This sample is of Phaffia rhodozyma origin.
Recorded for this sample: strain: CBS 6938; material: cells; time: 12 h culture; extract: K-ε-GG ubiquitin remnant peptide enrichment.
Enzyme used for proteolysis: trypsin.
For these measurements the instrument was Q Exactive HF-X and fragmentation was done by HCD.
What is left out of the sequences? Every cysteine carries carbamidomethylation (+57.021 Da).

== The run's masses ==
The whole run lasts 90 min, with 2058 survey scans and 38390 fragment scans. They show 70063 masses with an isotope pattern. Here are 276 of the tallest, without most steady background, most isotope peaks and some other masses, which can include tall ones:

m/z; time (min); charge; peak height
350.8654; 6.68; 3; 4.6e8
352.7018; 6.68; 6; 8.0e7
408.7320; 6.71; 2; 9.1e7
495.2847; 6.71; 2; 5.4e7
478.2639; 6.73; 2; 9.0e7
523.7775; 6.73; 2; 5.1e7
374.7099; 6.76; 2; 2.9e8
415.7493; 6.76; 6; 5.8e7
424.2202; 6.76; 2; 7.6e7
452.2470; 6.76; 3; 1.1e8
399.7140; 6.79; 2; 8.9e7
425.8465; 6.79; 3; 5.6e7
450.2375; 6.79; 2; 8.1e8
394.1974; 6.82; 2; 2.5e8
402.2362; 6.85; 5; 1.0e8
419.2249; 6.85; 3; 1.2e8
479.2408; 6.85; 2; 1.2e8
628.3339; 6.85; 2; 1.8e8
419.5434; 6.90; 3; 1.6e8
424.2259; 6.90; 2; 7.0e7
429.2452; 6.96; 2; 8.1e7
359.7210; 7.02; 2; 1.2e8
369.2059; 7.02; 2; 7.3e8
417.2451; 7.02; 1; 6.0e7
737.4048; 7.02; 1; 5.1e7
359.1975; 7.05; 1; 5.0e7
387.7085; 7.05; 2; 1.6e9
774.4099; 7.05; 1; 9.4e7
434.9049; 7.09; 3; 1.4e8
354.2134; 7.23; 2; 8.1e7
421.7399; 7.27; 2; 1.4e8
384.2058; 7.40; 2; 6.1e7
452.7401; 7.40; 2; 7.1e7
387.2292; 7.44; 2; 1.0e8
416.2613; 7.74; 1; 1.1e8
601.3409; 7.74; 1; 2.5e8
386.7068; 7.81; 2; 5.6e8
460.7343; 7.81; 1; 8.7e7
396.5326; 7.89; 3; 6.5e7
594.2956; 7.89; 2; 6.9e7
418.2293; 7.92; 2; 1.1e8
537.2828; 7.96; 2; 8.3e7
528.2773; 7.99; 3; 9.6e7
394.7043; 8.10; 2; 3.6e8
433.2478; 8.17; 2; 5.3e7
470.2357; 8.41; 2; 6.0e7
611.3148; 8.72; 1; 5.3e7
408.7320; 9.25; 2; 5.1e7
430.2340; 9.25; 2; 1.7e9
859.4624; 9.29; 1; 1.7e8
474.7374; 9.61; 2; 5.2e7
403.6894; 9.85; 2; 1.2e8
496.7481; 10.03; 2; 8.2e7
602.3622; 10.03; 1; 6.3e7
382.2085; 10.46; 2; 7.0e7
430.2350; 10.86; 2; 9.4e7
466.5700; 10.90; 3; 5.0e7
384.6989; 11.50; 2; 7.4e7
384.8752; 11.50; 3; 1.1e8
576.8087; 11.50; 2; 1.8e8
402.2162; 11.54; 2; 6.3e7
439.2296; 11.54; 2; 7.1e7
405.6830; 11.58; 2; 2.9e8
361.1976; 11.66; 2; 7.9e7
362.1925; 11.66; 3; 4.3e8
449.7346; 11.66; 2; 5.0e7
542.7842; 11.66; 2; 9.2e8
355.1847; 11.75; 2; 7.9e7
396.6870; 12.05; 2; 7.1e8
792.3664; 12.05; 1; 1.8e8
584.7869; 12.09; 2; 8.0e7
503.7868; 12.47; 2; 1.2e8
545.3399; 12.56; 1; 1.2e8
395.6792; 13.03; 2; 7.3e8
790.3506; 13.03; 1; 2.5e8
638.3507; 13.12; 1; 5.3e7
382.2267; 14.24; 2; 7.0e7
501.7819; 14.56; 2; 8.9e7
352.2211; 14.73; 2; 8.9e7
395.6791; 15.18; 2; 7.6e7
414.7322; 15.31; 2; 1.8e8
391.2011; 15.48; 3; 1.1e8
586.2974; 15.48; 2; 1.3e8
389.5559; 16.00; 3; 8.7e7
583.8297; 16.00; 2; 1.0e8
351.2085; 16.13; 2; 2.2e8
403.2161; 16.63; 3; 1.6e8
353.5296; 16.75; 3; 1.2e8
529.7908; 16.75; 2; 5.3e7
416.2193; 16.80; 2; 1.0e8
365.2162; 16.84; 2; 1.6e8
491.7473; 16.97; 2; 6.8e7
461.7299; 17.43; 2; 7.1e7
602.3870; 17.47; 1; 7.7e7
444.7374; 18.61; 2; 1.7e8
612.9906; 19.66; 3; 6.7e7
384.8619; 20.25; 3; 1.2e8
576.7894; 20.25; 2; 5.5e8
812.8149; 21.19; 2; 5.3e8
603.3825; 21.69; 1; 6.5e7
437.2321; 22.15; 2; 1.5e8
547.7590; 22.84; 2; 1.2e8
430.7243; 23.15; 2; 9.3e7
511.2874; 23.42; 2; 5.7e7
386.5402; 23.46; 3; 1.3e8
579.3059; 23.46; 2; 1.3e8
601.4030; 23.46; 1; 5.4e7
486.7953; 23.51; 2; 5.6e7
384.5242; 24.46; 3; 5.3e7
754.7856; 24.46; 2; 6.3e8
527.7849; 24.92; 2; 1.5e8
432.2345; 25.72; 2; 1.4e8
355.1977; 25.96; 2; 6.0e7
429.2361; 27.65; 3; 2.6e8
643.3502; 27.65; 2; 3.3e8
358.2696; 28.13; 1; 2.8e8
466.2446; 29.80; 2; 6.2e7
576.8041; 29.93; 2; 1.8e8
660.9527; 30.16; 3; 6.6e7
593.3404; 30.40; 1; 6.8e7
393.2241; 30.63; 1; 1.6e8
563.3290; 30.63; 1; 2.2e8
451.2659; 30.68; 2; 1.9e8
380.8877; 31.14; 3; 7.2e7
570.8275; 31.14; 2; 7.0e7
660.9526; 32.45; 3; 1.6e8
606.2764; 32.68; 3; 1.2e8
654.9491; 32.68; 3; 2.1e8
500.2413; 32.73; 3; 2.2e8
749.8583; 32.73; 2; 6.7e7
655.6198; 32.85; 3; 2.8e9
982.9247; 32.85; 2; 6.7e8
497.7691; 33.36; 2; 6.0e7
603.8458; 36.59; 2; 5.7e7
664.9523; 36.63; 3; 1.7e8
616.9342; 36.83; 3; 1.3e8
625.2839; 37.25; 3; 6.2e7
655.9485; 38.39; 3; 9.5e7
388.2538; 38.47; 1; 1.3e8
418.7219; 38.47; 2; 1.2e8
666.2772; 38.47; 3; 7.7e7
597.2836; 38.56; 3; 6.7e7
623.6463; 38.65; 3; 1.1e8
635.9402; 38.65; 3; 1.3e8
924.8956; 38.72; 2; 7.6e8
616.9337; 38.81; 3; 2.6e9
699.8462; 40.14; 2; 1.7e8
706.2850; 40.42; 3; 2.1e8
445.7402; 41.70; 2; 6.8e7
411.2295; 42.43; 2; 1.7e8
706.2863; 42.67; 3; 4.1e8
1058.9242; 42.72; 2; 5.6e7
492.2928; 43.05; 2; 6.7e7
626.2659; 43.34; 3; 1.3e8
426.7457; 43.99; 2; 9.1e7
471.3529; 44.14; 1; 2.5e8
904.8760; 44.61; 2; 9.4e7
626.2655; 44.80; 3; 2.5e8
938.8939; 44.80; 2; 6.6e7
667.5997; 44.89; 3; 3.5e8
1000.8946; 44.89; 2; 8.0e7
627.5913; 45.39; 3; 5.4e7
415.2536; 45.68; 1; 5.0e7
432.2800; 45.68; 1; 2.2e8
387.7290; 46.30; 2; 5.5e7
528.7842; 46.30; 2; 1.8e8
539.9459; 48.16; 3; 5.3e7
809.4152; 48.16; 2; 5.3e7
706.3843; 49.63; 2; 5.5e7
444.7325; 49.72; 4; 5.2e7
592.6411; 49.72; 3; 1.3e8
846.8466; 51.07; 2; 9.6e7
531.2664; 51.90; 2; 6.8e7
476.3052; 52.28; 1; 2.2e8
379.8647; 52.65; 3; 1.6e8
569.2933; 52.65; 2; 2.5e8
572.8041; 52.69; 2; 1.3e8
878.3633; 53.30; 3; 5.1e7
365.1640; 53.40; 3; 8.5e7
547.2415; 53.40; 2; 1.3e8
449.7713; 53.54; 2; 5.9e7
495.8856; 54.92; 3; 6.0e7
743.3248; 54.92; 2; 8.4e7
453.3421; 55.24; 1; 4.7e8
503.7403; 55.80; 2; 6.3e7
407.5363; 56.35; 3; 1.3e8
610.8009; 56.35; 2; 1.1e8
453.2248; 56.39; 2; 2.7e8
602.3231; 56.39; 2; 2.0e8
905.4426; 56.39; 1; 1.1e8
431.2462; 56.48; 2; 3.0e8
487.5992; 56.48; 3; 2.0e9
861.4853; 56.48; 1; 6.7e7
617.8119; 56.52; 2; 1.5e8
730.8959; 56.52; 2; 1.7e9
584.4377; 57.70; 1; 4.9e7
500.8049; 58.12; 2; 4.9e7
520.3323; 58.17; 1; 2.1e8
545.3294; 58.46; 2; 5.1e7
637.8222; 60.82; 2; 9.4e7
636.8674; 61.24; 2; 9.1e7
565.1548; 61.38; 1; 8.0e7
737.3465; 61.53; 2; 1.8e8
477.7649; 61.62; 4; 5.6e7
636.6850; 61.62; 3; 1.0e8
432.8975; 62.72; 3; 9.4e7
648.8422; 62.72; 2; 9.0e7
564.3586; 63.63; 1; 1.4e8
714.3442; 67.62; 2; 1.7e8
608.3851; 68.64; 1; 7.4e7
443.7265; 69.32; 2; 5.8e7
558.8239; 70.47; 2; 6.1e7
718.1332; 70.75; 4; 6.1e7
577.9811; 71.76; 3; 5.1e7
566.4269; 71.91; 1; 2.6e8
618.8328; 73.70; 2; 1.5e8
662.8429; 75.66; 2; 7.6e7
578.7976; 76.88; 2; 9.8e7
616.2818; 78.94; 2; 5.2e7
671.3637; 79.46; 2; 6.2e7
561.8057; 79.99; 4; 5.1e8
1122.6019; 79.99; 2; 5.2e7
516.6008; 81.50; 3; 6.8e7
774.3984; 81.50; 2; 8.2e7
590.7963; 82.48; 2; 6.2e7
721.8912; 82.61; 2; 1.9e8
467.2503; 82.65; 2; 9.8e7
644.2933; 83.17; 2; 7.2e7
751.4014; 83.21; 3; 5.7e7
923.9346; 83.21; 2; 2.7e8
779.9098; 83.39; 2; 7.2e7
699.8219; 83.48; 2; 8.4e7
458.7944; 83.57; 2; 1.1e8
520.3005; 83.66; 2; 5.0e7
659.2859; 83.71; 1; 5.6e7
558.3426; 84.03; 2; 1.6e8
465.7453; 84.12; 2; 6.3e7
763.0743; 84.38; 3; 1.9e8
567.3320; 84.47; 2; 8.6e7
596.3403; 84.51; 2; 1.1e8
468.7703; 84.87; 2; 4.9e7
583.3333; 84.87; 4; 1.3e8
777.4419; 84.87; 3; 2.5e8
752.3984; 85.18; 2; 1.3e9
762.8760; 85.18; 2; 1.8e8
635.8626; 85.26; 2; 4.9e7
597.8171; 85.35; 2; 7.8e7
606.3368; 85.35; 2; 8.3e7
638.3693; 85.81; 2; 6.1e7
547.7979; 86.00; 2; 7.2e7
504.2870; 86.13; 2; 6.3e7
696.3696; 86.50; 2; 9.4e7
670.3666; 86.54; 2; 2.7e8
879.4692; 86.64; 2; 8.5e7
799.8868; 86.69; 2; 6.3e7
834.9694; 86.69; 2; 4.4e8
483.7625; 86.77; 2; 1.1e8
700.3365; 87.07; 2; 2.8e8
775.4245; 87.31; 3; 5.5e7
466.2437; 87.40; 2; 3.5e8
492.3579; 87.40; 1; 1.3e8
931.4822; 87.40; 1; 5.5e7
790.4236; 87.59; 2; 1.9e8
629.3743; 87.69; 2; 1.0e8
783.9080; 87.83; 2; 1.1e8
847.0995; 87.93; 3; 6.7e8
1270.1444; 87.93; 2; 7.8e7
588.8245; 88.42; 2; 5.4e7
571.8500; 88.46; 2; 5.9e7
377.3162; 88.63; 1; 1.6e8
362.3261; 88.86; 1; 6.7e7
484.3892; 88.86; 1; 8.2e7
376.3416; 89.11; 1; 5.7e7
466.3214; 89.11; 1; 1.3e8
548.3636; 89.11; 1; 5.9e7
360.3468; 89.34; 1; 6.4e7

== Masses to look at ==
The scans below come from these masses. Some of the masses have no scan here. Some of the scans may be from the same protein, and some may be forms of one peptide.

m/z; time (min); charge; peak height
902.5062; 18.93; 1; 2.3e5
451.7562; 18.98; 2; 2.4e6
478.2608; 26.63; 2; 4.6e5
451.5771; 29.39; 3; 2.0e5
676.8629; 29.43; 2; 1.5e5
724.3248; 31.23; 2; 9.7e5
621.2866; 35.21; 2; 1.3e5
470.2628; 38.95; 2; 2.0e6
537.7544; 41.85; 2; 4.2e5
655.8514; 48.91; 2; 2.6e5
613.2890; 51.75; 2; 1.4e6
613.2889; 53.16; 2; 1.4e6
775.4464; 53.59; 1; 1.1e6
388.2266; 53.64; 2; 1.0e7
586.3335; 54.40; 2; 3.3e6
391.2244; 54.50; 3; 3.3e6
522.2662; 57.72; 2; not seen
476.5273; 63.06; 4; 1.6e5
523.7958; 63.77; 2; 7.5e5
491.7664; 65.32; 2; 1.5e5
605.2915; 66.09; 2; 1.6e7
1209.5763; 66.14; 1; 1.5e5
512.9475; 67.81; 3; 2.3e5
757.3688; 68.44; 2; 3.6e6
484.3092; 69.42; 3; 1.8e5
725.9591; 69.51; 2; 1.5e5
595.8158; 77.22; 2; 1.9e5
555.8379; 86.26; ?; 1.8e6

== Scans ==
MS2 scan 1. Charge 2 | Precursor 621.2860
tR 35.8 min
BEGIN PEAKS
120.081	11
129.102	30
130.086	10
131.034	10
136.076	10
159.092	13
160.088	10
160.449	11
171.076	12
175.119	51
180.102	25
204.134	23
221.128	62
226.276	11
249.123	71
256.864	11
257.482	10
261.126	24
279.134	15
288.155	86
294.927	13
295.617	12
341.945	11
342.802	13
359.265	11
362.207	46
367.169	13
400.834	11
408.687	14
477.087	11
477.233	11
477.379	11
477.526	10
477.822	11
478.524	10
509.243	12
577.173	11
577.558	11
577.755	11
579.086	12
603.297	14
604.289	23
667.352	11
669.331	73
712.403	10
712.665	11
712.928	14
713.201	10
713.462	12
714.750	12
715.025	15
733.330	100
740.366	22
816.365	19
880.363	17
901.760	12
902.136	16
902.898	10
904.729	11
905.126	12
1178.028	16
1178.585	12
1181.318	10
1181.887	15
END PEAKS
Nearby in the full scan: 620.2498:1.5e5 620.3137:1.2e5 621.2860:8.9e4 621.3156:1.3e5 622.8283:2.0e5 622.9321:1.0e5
Peaks accounted for: 175.119: y1 | 733.330: y6 | 367.169: y6++ | 880.363: y7 | 249.123: b2 | 362.207: b3 | 509.243: b4 | 669.331: y6-CH4SO | 816.365: y7-CH4SO | 221.128: a2 | 120.081: imm(F)
Call: TFIM[Oxidation]PGQEM[Oxidation]R 90%

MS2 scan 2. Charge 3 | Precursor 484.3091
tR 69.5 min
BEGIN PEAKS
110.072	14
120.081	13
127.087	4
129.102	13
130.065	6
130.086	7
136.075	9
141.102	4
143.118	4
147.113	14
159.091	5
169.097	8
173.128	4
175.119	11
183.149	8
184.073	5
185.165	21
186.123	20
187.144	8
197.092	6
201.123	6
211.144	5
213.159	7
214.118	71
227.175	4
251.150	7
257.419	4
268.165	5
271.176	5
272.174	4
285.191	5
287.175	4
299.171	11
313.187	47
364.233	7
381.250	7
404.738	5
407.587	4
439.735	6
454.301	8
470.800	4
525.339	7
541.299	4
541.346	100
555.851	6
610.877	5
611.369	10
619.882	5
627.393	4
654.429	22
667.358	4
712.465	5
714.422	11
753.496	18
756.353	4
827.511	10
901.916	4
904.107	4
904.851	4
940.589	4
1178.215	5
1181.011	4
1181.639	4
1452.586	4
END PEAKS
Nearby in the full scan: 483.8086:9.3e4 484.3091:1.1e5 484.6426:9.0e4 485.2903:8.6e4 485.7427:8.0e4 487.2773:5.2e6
Peaks accounted for: 147.113: y1 | 627.393: y6 | 714.422: y7 | 827.511: y8 | 940.589: y9 | 470.800: y9++ | 555.851: y11++ | 619.882: y12++ | 213.159: b2 | 129.102: y1-H2O | 130.086: y1-NH3 | 610.877: y12-H2O++ | 611.369: y12-NH3++ | 185.165: a2
Call: VLQGLLLSGRPAVK 98%

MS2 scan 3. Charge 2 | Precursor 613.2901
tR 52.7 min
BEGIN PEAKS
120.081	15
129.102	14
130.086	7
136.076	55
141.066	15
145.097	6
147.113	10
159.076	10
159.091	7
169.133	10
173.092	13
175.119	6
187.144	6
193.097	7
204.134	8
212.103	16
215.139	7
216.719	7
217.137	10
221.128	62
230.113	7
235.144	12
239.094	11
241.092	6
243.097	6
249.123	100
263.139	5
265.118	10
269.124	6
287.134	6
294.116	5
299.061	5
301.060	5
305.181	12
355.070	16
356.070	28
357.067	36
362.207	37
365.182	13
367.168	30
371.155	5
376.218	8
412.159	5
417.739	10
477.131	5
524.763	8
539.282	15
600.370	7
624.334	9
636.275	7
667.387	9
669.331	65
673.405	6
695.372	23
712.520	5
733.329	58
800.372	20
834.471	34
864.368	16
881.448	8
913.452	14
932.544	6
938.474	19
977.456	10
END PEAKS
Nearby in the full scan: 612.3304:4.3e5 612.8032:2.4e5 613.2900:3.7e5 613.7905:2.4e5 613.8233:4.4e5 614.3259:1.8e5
Against scan 1, this peptide measures about 15.99 Da lighter. Recurring here: that scan's b2, b3, y1, y6 and y6++. Moved by the same mass: scan 1's y7 to 864.368.
Peaks accounted for: 175.119: y1 | 636.275: y5 | 733.329: y6 | 367.168: y6++ | 864.368: y7 | 977.456: y8 | 249.123: b2 | 362.207: b3 | 669.331: y6-CH4SO | 800.372: y7-CH4SO | 913.452: y8-CH4SO | 221.128: a2 | 120.081: imm(F)
Call: TFIMPGQEM[Oxidation]R 98%

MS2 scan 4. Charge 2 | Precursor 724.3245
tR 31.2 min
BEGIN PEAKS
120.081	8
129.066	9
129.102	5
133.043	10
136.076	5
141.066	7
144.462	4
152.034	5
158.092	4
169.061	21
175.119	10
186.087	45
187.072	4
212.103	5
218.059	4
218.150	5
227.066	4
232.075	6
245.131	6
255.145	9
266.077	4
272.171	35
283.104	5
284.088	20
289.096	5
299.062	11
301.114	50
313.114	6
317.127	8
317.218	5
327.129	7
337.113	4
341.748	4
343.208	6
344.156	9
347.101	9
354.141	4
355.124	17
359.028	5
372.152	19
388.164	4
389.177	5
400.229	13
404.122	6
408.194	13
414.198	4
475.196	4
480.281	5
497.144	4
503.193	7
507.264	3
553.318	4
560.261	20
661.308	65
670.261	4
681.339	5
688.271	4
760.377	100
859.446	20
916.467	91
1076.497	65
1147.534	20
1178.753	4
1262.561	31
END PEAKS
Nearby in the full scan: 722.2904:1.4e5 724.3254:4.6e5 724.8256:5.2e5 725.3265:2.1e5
Peaks accounted for: 175.119: y1 | 272.171: y2 | 343.208: y3 | 400.229: y4 | 560.261: y5 | 661.308: y6 | 760.377: y7 | 859.446: y8 | 916.467: y9 | 1076.497: y10 | 1147.534: y11 | 1262.561: y12 | 186.087: b2 | 301.114: b3 | 372.152: b4 | 688.271: b7 | 255.145: y2-NH3 | 169.061: b2-NH3 | 283.104: b3-H2O | 284.088: b3-NH3 | 354.141: b4-H2O | 355.124: b4-NH3 | 670.261: b7-H2O | 158.092: a2 | 344.156: a4 | 129.066: GA internal | 187.072: DA internal | 218.059: CG internal | 232.075: AC internal | 289.096: ACG internal | 317.127: CGV internal | 347.101: DAC internal | 388.164: ACGV internal | 404.122: DACG internal | 133.043: imm(C(cam))
Call: GQDACGVVTCGAPR 99%

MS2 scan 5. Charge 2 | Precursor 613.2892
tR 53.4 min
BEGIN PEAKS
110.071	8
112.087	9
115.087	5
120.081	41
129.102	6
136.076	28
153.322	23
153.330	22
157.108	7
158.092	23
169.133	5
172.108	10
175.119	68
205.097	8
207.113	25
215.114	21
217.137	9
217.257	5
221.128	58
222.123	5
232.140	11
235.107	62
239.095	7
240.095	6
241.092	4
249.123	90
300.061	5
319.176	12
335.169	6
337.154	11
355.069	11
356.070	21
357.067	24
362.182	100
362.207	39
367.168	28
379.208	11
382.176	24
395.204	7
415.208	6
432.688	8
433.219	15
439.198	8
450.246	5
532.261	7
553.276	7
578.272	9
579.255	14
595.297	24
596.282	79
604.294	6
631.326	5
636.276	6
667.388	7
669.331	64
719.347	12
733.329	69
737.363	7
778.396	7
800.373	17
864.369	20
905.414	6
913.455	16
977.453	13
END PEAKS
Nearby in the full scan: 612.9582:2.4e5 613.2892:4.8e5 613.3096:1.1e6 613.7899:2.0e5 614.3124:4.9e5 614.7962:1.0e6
The same precursor as scan 3. The peaks in common include that scan's b2, b3, y1, y5, y6, y6++, y7 and y8.
Peaks accounted for: 175.119: y1 | 579.255: y4 | 636.276: y5 | 733.329: y6 | 367.168: y6++ | 864.369: y7 | 432.688: y7++ | 977.453: y8 | 249.123: b2 | 362.207: b3 | 157.108: y1-H2O | 158.092: y1-NH3 | 669.331: y6-CH4SO | 335.169: y6-CH4SO++ | 800.373: y7-CH4SO | 913.455: y8-CH4SO | 221.128: a2 | 112.087: imm(R-NH3) | 120.081: imm(F)
Call: TFIMPGQEM[Oxidation]R 99%

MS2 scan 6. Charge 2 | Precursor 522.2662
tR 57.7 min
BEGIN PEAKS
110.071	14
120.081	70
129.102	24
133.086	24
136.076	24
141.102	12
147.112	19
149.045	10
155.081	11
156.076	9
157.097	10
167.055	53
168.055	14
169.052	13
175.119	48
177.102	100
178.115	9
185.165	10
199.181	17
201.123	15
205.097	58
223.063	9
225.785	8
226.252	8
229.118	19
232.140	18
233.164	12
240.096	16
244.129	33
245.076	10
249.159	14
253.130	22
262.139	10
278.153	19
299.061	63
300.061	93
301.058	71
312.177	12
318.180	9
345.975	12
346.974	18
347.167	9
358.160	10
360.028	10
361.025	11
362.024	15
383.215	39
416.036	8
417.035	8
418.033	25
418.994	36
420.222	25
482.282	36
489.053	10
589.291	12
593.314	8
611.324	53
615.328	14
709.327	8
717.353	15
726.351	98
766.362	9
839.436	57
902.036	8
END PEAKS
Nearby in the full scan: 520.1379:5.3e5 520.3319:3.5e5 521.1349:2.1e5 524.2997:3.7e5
Peaks accounted for: 175.119: y1 | 312.177: y2 | 383.215: y3 | 482.282: y4 | 611.324: y5 | 726.351: y6 | 839.436: y7 | 420.222: y7++ | 205.097: b2 | 318.180: b3 | 593.314: y5-H2O | 709.327: y6-NH3 | 177.102: a2 | 201.123: LD-CO internal | 229.118: LD internal | 245.076: DE internal | 358.160: LDE internal | 110.071: imm(H) | 120.081: imm(F)
Call: GFLDEVAHR 99%

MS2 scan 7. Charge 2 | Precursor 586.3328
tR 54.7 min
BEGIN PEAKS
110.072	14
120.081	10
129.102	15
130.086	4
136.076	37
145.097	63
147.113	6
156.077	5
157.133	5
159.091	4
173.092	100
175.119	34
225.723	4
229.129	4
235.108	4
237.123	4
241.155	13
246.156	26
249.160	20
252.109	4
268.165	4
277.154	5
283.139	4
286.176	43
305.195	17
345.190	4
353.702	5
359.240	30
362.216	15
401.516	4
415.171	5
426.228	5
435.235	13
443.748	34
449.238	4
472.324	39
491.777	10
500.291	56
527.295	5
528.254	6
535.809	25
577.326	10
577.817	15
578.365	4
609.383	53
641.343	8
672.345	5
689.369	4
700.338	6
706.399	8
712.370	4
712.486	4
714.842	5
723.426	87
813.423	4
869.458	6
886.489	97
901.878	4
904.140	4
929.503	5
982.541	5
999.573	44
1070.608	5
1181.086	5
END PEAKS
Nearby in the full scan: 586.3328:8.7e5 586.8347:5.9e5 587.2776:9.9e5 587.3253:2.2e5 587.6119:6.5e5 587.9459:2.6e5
Peaks accounted for: 175.119: y1 | 246.156: y2 | 359.240: y3 | 472.324: y4 | 609.383: y5 | 305.195: y5++ | 723.426: y6 | 362.216: y6++ | 886.489: y7 | 443.748: y7++ | 999.573: y8 | 500.291: y8++ | 1070.608: y9 | 535.809: y9++ | 173.092: b2 | 286.176: b3 | 449.238: b4 | 700.338: b6 | 813.423: b7 | 229.129: y2-NH3 | 706.399: y6-NH3 | 353.702: y6-NH3++ | 869.458: y7-NH3 | 435.235: y7-NH3++ | 982.541: y8-NH3 | 491.777: y8-NH3++ | 527.295: y9-NH3++ | 268.165: b3-H2O | 145.097: a2 | 672.345: a6 | 577.326: precursor-H2O++ | 577.817: precursor-NH3++ | 249.160: LY-CO internal | 252.109: NH internal | 277.154: LY internal | 415.171: YNH internal | 528.254: LYNH internal | 110.072: imm(H) | 136.076: imm(Y)
Call: TALYNHLLAR 99%

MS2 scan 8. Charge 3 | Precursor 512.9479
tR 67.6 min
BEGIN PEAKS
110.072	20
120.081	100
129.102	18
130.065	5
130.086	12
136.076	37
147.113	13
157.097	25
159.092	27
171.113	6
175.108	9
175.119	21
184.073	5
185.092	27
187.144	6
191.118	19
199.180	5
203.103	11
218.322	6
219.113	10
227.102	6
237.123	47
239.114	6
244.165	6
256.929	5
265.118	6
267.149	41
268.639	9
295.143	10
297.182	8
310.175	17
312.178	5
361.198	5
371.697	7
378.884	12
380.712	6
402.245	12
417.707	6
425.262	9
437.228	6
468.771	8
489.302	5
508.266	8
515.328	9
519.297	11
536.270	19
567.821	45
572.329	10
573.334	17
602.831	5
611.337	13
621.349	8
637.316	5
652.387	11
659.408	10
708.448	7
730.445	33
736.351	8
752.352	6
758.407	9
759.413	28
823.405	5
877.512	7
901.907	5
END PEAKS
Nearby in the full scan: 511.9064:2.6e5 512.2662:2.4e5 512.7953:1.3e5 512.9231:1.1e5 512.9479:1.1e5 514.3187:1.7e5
Peaks accounted for: 175.119: y1 | 402.245: y4 | 515.328: y5 | 652.387: y6 | 468.771: y9++ | 519.297: y10++ | 567.821: y11++ | 611.337: y12++ | 219.113: b2 | 191.118: a2 | 110.072: imm(H) | 120.081: imm(F)
Call: FAPSPTGNLHIGGLR 99%

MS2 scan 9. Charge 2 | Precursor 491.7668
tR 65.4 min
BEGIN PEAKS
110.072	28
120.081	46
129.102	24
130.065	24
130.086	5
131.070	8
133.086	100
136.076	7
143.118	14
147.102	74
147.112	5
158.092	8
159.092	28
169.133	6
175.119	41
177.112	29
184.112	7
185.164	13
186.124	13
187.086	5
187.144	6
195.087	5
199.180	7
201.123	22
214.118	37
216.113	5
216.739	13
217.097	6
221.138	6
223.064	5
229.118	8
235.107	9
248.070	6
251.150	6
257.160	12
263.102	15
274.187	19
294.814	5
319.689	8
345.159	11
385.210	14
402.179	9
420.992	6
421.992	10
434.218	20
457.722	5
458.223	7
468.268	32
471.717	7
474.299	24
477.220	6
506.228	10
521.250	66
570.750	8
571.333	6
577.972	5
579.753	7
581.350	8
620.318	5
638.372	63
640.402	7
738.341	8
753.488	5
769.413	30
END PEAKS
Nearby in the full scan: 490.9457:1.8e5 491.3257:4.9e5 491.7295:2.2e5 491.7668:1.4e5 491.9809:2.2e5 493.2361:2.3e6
Peaks accounted for: 175.119: y1 | 274.187: y2 | 468.268: y4 | 581.350: y5 | 638.372: y6 | 319.689: y6++ | 769.413: y7 | 385.210: y7++ | 214.118: b2 | 345.159: b3 | 402.179: b4 | 158.092: y1-NH3 | 257.160: y2-NH3 | 186.124: a2 | 110.072: imm(H)
Call: [Carbamyl]-GLMGIGHVR 85%; alternatively none of these 15%

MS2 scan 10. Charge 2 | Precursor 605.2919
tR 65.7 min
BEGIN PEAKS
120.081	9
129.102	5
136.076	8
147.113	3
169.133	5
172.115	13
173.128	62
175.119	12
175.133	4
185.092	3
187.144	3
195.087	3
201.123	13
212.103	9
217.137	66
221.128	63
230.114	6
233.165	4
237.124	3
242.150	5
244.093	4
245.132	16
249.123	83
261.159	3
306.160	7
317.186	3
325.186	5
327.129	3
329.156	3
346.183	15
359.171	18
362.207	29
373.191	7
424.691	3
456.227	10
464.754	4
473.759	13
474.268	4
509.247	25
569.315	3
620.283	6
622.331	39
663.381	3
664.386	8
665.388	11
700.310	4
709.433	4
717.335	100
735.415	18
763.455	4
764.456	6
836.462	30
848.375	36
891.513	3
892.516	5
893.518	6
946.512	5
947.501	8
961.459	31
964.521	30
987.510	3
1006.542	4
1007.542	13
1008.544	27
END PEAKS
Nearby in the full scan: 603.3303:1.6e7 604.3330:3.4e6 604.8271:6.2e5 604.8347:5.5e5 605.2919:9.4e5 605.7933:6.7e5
Compared with scan 5, this peptide measures about 15.99 Da lighter. The peaks in common include scan 5's b2, b3 and y1. Shifted by that mass, divided by the ion's charge: that scan's y5 to 620.283, y6 to 717.335, y6++ to 359.171, y7 to 848.375, y7++ to 424.691.
Peaks accounted for: 175.119: y1 | 306.160: y2 | 620.283: y5 | 717.335: y6 | 359.171: y6++ | 848.375: y7 | 424.691: y7++ | 961.459: y8 | 249.123: b2 | 362.207: b3 | 700.310: y6-NH3 | 221.128: a2 | 217.137: IM-CO internal | 233.165: FI-CO internal | 245.132: IM internal | 261.159: FI internal | 120.081: imm(F)
Call: TFIMPGQEMR 99%

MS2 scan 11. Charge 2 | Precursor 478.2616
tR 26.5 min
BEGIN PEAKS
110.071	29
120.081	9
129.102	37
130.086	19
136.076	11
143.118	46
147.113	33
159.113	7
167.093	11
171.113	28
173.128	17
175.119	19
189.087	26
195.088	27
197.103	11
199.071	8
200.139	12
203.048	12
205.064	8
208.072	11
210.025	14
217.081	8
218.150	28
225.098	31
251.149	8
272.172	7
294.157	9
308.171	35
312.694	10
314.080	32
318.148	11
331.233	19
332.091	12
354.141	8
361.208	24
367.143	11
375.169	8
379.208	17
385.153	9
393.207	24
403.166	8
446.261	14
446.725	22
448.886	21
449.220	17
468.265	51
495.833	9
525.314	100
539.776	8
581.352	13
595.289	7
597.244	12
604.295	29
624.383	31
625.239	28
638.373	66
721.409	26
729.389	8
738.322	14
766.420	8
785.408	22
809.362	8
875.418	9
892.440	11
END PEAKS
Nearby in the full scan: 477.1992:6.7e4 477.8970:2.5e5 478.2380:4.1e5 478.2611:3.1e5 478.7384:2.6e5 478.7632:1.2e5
Relative to scan 9, this peptide measures about 27.01 Da lighter. Recurring here: that scan's y1, y4, y5 and y6. Shifted by that mass: scan 9's b3 to 318.148, b4 to 375.169.
Peaks accounted for: 175.119: y1 | 468.265: y4 | 581.352: y5 | 638.373: y6 | 785.408: y7 | 393.207: y7++ | 171.113: b2 | 318.148: b3 | 375.169: b4 | 721.409: y7-CH4SO | 361.208: y7-CH4SO++ | 143.118: a2 | 446.261: precursor-CH4SO++ | 294.157: GHV internal | 308.171: IGH internal | 110.071: imm(H)
Call: GLM[Oxidation]GIGHVR 99%

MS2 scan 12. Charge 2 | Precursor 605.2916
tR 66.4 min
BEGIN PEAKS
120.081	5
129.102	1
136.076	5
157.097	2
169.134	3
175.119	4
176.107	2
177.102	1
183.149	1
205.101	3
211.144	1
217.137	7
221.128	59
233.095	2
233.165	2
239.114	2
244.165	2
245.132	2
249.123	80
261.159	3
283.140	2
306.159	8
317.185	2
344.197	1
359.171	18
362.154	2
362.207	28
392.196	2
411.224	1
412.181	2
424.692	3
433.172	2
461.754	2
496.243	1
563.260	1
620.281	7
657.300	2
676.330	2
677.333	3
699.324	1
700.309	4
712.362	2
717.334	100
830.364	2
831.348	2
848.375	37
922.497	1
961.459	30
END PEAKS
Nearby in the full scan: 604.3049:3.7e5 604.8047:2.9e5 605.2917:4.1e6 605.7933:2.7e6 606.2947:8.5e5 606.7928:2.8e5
Same precursor as scan 10. Recurring here: scan 10's y1, y2, y5, y6, y6++, y7, y7++ and y8.
Peaks accounted for: 175.119: y1 | 306.159: y2 | 563.260: y4 | 620.281: y5 | 717.334: y6 | 359.171: y6++ | 848.375: y7 | 424.692: y7++ | 961.459: y8 | 249.123: b2 | 362.207: b3 | 699.324: y6-H2O | 700.309: y6-NH3 | 830.364: y7-H2O | 831.348: y7-NH3 | 344.197: b3-H2O | 221.128: a2 | 217.137: IM-CO internal | 233.165: FI-CO internal | 245.132: IM internal | 261.159: FI internal | 283.140: PGQ internal | 412.181: PGQE internal | 120.081: imm(F)
Call: TFIMPGQEMR 99%

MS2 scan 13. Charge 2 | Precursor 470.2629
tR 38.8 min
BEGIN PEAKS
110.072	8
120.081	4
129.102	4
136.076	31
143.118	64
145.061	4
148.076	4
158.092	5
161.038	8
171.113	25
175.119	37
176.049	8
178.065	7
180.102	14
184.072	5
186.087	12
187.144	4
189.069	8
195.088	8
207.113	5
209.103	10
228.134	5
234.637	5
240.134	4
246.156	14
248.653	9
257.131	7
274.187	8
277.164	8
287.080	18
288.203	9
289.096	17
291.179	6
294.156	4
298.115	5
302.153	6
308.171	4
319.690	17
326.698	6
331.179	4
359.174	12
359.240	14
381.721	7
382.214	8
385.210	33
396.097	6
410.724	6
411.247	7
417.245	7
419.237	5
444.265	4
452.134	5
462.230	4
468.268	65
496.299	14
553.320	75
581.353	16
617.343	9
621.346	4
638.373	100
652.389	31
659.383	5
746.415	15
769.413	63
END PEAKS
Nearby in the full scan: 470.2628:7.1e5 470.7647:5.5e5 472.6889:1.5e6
Against scan 11, this peptide measures about 16.00 Da lighter. Shared peaks include that scan's b2, y1, y4, y5 and y6. Shifted by that mass, divided by the ion's charge: that scan's b3 to 302.153, b4 to 359.174, y7 to 769.413, y7++ to 385.210.
Peaks accounted for: 175.119: y1 | 274.187: y2 | 411.247: y3 | 468.268: y4 | 234.637: y4++ | 581.353: y5 | 291.179: y5++ | 638.373: y6 | 319.690: y6++ | 769.413: y7 | 385.210: y7++ | 171.113: b2 | 302.153: b3 | 359.174: b4 | 158.092: y1-NH3 | 621.346: y6-NH3 | 143.118: a2 | 331.179: a4 | 189.069: MG internal | 195.088: GH internal | 228.134: GIG internal | 294.156: GHV internal | 308.171: IGH internal | 110.072: imm(H)
Call: GLMGIGHVR 99%

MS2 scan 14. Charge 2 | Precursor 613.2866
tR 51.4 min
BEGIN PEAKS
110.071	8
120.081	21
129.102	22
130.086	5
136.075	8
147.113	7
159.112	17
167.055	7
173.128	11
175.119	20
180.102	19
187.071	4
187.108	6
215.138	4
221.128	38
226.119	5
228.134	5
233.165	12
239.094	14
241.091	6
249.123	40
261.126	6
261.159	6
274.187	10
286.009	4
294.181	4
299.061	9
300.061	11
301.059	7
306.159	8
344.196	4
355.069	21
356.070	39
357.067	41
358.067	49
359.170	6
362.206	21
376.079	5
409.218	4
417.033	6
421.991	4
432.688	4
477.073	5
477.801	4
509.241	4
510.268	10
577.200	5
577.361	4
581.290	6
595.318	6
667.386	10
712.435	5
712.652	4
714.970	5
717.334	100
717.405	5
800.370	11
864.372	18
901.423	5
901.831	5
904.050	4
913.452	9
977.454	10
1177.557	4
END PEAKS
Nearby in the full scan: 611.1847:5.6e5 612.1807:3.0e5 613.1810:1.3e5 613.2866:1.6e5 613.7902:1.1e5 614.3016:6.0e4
Same precursor as scan 5, but 2 min earlier. A modification may sit on another residue here, which would move the fragments between the two sites. Shared peaks include scan 5's b2, b3, y1, y7, y7++ and y8.
Peaks accounted for: 175.119: y1 | 306.159: y2 | 717.334: y6 | 359.170: y6++ | 864.372: y7 | 432.688: y7++ | 977.454: y8 | 249.123: b2 | 362.206: b3 | 509.241: b4 | 800.370: y7-CH4SO | 913.452: y8-CH4SO | 344.196: b3-H2O | 221.128: a2 | 581.290: precursor-CH4SO++ | 120.081: imm(F)
Call: TFIM[Oxidation]PGQEMR 95%

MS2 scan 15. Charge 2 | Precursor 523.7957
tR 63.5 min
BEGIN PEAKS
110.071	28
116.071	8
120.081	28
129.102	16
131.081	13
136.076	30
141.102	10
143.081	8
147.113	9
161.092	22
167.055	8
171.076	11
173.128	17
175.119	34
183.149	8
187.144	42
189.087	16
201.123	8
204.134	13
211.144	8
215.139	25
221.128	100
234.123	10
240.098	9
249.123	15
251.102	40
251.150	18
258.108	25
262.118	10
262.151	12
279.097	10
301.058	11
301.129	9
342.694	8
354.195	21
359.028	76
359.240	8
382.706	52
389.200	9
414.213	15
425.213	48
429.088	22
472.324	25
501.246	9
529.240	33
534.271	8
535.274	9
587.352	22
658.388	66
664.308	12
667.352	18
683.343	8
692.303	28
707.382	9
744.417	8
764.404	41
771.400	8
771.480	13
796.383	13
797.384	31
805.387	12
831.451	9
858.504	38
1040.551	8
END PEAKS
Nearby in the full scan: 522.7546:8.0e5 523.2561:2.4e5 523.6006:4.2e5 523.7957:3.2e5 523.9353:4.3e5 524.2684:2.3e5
Peaks accounted for: 175.119: y1 | 359.240: y3 | 472.324: y4 | 587.352: y5 | 658.388: y6 | 858.504: y8 | 189.087: b2 | 389.200: b4 | 171.076: b2-H2O | 258.108: b3-H2O | 161.092: a2
Call: TSSIADLAIR 99%

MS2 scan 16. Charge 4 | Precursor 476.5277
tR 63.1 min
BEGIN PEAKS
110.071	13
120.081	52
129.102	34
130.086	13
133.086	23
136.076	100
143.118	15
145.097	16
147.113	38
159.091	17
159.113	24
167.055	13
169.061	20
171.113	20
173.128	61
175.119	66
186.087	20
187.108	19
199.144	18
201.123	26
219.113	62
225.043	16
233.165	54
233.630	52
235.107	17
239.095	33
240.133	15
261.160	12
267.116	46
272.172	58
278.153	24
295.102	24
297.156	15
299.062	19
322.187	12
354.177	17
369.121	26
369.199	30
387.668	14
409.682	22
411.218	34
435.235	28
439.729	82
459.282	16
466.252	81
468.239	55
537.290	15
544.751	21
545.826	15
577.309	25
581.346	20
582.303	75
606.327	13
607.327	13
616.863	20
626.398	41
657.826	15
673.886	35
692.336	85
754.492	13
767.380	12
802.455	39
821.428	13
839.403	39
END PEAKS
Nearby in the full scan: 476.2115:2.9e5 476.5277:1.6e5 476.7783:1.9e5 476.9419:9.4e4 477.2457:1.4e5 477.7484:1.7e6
Peaks accounted for: 175.119: y1 | 626.398: y5 | 754.492: y6 | 545.826: y9++ | 581.346: y10++ | 616.863: y11++ | 673.886: y12++ | 802.455: y15++ | 187.108: b2 | 159.113: a2 | 110.071: imm(H)
Call: VSLGSLNAAAQHKPQLIR 99%

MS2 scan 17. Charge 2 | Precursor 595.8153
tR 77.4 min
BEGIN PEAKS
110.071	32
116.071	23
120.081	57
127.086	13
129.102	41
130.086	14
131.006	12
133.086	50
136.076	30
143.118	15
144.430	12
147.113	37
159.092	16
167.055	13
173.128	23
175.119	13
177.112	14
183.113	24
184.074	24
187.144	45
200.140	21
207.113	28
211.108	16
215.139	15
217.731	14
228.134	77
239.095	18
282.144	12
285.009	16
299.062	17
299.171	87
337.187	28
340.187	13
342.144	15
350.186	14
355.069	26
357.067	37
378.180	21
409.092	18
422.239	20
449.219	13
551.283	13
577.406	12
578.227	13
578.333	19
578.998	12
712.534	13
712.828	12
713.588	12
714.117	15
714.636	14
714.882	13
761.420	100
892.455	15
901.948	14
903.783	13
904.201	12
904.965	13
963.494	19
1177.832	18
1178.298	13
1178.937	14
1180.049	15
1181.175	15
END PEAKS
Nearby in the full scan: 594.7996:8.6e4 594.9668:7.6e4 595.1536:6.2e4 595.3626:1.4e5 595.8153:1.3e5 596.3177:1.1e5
Peaks accounted for: 147.113: y1 | 422.239: y4 | 551.283: y5 | 761.420: y7 | 892.455: y8 | 963.494: y9 | 228.134: b2 | 299.171: b3 | 129.102: y1-H2O | 130.086: y1-NH3 | 211.108: b2-NH3 | 282.144: b3-NH3 | 200.140: a2 | 340.187: PLE internal | 120.081: imm(F)
Call: LNAMPLEFAGK 99%

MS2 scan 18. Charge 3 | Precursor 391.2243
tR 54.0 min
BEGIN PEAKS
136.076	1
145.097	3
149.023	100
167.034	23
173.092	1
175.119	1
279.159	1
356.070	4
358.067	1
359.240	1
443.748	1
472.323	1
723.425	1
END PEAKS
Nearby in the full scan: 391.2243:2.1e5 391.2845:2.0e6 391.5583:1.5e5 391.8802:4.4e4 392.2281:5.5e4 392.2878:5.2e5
Same neutral mass as scan 7, at another charge. The peaks in common include scan 7's b2, y1, y3, y4, y6 and y7++.
Peaks accounted for: 175.119: y1 | 359.240: y3 | 472.323: y4 | 723.425: y6 | 443.748: y7++ | 173.092: b2 | 145.097: a2 | 136.076: imm(Y)
Call: TALYNHLLAR 90%

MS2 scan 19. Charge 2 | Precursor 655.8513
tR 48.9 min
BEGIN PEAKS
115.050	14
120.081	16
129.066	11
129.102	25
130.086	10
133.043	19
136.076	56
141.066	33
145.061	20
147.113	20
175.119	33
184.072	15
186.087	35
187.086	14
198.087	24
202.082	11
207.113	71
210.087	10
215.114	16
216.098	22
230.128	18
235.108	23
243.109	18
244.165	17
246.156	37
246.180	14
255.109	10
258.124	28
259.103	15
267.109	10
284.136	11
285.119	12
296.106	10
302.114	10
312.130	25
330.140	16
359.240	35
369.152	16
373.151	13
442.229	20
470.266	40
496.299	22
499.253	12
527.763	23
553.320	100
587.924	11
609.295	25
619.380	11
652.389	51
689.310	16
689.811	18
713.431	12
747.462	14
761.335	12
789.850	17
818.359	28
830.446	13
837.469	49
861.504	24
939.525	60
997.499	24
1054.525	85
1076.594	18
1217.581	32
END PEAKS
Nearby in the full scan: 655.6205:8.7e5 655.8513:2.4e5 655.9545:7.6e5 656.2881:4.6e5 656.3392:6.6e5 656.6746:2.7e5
Peaks accounted for: 147.113: y1 | 246.180: y2 | 747.462: y7 | 861.504: y8 | 1076.594: y10 | 235.108: b2 | 129.102: y1-H2O | 130.086: y1-NH3 | 207.113: a2 | 120.081: imm(F)
Call: SFSQNSTTLVVK 90%
Probably co-isolated: GGAGSGGGSCYGCGQVGHLAR [z=3] - 115.050: b2 | 175.119: y1 | 186.087: b3 | 243.109: b4 | 246.156: y2 | 330.140: b5 | 359.240: y3 | 496.299: y4 | 553.320: y5 | 652.389: y6 | 837.469: y8 | 997.499: y9 | 1054.525: y10 | 1217.581: y11

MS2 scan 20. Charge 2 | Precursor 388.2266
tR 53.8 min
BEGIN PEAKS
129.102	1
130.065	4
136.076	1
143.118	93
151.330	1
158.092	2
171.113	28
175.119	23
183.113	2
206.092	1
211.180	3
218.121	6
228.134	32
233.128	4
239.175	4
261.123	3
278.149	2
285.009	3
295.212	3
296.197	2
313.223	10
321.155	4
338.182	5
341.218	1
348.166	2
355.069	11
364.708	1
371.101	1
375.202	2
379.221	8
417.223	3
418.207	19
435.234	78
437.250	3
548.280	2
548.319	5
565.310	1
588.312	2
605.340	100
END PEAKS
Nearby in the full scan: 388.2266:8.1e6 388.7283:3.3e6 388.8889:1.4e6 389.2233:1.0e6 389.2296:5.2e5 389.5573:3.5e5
Peaks accounted for: 175.119: y1 | 338.182: y2 | 435.234: y3 | 548.319: y4 | 605.340: y5 | 171.113: b2 | 228.134: b3 | 341.218: b4 | 158.092: y1-NH3 | 321.155: y2-NH3 | 417.223: y3-H2O | 418.207: y3-NH3 | 588.312: y5-NH3 | 143.118: a2 | 313.223: a4 | 379.221: precursor-H2O++ | 233.128: PY-CO internal | 261.123: PY internal | 136.076: imm(Y)
Call: GLGLPYR 99%

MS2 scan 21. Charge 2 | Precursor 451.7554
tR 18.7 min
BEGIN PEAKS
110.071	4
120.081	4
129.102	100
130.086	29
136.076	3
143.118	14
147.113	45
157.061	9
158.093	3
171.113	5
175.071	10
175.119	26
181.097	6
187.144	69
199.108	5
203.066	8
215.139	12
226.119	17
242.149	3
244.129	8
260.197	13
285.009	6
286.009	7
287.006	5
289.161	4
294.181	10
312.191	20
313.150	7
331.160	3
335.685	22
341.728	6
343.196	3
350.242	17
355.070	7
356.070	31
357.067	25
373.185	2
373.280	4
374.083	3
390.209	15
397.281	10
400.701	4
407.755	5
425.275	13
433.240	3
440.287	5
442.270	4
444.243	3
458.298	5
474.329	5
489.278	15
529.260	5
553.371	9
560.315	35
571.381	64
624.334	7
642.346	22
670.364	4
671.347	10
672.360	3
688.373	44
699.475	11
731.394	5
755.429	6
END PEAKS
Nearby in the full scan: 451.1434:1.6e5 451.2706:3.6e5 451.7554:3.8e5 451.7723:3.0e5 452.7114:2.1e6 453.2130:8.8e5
Peaks accounted for: 175.119: y1 | 289.161: y2 | 390.209: y3 | 489.278: y4 | 560.315: y5 | 688.373: y6 | 215.139: b2 | 343.196: b3 | 158.093: y1-NH3 | 373.185: y3-NH3 | 670.364: y6-H2O | 671.347: y6-NH3 | 335.685: y6-H2O++ | 187.144: a2
Call: TLQAVTNR 99%

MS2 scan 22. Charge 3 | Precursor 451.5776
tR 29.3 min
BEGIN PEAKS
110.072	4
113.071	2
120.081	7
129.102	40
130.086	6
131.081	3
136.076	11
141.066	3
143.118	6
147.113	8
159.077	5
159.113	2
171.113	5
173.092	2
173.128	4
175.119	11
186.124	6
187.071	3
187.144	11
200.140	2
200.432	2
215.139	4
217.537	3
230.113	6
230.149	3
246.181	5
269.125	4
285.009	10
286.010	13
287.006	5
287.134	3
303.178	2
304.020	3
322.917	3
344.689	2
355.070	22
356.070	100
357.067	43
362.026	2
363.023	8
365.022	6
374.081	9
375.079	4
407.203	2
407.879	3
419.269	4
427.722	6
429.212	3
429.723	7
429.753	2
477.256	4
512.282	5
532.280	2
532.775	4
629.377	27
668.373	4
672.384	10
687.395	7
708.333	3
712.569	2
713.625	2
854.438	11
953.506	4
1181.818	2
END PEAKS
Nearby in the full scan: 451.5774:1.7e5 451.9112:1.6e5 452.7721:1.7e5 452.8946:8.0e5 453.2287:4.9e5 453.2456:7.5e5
Peaks accounted for: 147.113: y1 | 246.181: y2 | 512.282: y4 | 668.373: y6 | 854.438: y8 | 427.722: y8++ | 953.506: y9 | 477.256: y9++ | 171.113: b2 | 129.102: y1-H2O | 130.086: y1-NH3 | 532.280: y10-H2O++ | 532.775: y10-NH3++ | 143.118: a2 | 110.072: imm(H)
Call: LGTQVGEGVHEVK 90%

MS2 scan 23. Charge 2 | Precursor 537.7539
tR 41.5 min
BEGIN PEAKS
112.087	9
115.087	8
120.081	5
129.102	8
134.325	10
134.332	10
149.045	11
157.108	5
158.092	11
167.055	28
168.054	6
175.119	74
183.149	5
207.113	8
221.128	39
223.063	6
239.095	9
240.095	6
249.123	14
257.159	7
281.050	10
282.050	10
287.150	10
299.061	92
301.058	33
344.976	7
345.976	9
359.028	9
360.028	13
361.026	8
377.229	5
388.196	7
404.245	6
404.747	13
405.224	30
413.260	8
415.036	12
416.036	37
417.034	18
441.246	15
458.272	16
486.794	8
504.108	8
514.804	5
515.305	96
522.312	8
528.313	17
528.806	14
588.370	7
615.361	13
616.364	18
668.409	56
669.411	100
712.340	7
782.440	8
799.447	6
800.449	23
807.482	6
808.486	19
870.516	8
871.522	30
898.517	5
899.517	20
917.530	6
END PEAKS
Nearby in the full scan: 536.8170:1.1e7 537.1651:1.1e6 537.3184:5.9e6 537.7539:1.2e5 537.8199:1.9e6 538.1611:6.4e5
Peaks accounted for: 175.119: y1 | 712.340: y6 | 157.108: y1-H2O | 158.092: y1-NH3 | 207.113: a2 | 112.087: imm(R-NH3) | 120.081: imm(F)
Call: SFQGGYYPR 30%; alternatively SGRSSYSSSR via the M+1 peak 10%; alternatively none of these 60%
The fragments do not clearly separate these candidates.
Probably co-isolated: TFRPIPSVR [z=2] - 249.123: b2 | 405.224: b3 | 458.272: y4 | 615.361: b5 | 668.409: y6 | 799.447: b7 | 898.517: b8

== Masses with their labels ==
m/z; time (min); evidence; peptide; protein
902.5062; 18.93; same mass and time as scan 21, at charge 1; TLQAVTNR; TATA-binding protein-interacting protein (A0A0F7SP96)
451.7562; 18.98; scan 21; TLQAVTNR; TATA-binding protein-interacting protein (A0A0F7SP96)
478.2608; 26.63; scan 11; GLM[Oxidation]GIGHVR; Glutamate--tRNA ligase, mitochondrial (A0A0F7SPN7)
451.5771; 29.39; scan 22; LGTQVGEGVHEVK; Glutamate--tRNA ligase, mitochondrial (A0A0F7SPN7)
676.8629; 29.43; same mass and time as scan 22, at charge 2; LGTQVGEGVHEVK; Glutamate--tRNA ligase, mitochondrial (A0A0F7SPN7)
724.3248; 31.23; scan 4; GQDACGVVTCGAPR; Glutamate--tRNA ligase, mitochondrial (A0A0F7SPN7)
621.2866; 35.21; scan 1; TFIM[Oxidation]PGQEM[Oxidation]R; Glutamate--tRNA ligase, mitochondrial (A0A0F7SPN7)
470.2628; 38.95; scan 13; GLMGIGHVR; Glutamate--tRNA ligase, mitochondrial (A0A0F7SPN7)
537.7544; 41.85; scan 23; SFQGGYYPR (only a guess); FAD/NAD(P)-binding domain-containing protein (A0A0F7SST9), if the peptide is right
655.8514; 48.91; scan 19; SFSQNSTTLVVK; FAD/NAD(P)-binding domain-containing protein (A0A0F7SST9)
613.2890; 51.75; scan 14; TFIM[Oxidation]PGQEMR; Glutamate--tRNA ligase, mitochondrial (A0A0F7SPN7)
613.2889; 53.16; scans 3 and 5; TFIMPGQEM[Oxidation]R; Glutamate--tRNA ligase, mitochondrial (A0A0F7SPN7)
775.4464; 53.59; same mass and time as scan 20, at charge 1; GLGLPYR; Glutamate--tRNA ligase, mitochondrial (A0A0F7SPN7)
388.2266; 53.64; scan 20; GLGLPYR; Glutamate--tRNA ligase, mitochondrial (A0A0F7SPN7)
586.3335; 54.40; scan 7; TALYNHLLAR; Glutamate--tRNA ligase, mitochondrial (A0A0F7SPN7)
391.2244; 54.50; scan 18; TALYNHLLAR; Glutamate--tRNA ligase, mitochondrial (A0A0F7SPN7)
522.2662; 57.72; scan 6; GFLDEVAHR; Glutamate--tRNA ligase, mitochondrial (A0A0F7SPN7)
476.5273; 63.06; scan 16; VSLGSLNAAAQHKPQLIR; TATA-binding protein-interacting protein (A0A0F7SP96)
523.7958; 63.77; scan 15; TSSIADLAIR; TATA-binding protein-interacting protein (A0A0F7SP96)
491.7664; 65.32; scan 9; [Carbamyl]-GLMGIGHVR; Glutamate--tRNA ligase, mitochondrial (A0A0F7SPN7)
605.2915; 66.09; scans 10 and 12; TFIMPGQEMR; Glutamate--tRNA ligase, mitochondrial (A0A0F7SPN7)
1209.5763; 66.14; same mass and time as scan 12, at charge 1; TFIMPGQEMR; Glutamate--tRNA ligase, mitochondrial (A0A0F7SPN7)
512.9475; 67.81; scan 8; FAPSPTGNLHIGGLR; Glutamate--tRNA ligase, mitochondrial (A0A0F7SPN7)
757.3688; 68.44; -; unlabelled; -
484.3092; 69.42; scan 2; VLQGLLLSGRPAVK; TATA-binding protein-interacting protein (A0A0F7SP96)
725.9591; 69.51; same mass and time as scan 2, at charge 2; VLQGLLLSGRPAVK; TATA-binding protein-interacting protein (A0A0F7SP96)
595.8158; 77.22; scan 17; LNAMPLEFAGK; Glutamate--tRNA ligase, mitochondrial (A0A0F7SPN7)
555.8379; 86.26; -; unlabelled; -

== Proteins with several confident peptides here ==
- Scans 1, 3, 4, 5, 6, 7, 8, 9, 10, 11, 12, 13, 14, 17, 18, 20 and 22: 9 peptides of Glutamate--tRNA ligase, mitochondrial (A0A0F7SPN7, Phaffia rhodozyma). These scans cover residues 12-36, 565-578, 604-612, 651-659, 857-863, 875-884, 892-902 and 1032-1044 of its 1097 residues.
- Scans 2, 15, 16 and 21: 4 peptides of TATA-binding protein-interacting protein (A0A0F7SP96, Phaffia rhodozyma). These scans cover residues 182-195, 308-317, 723-730 and 1070-1087 of its 1263 residues.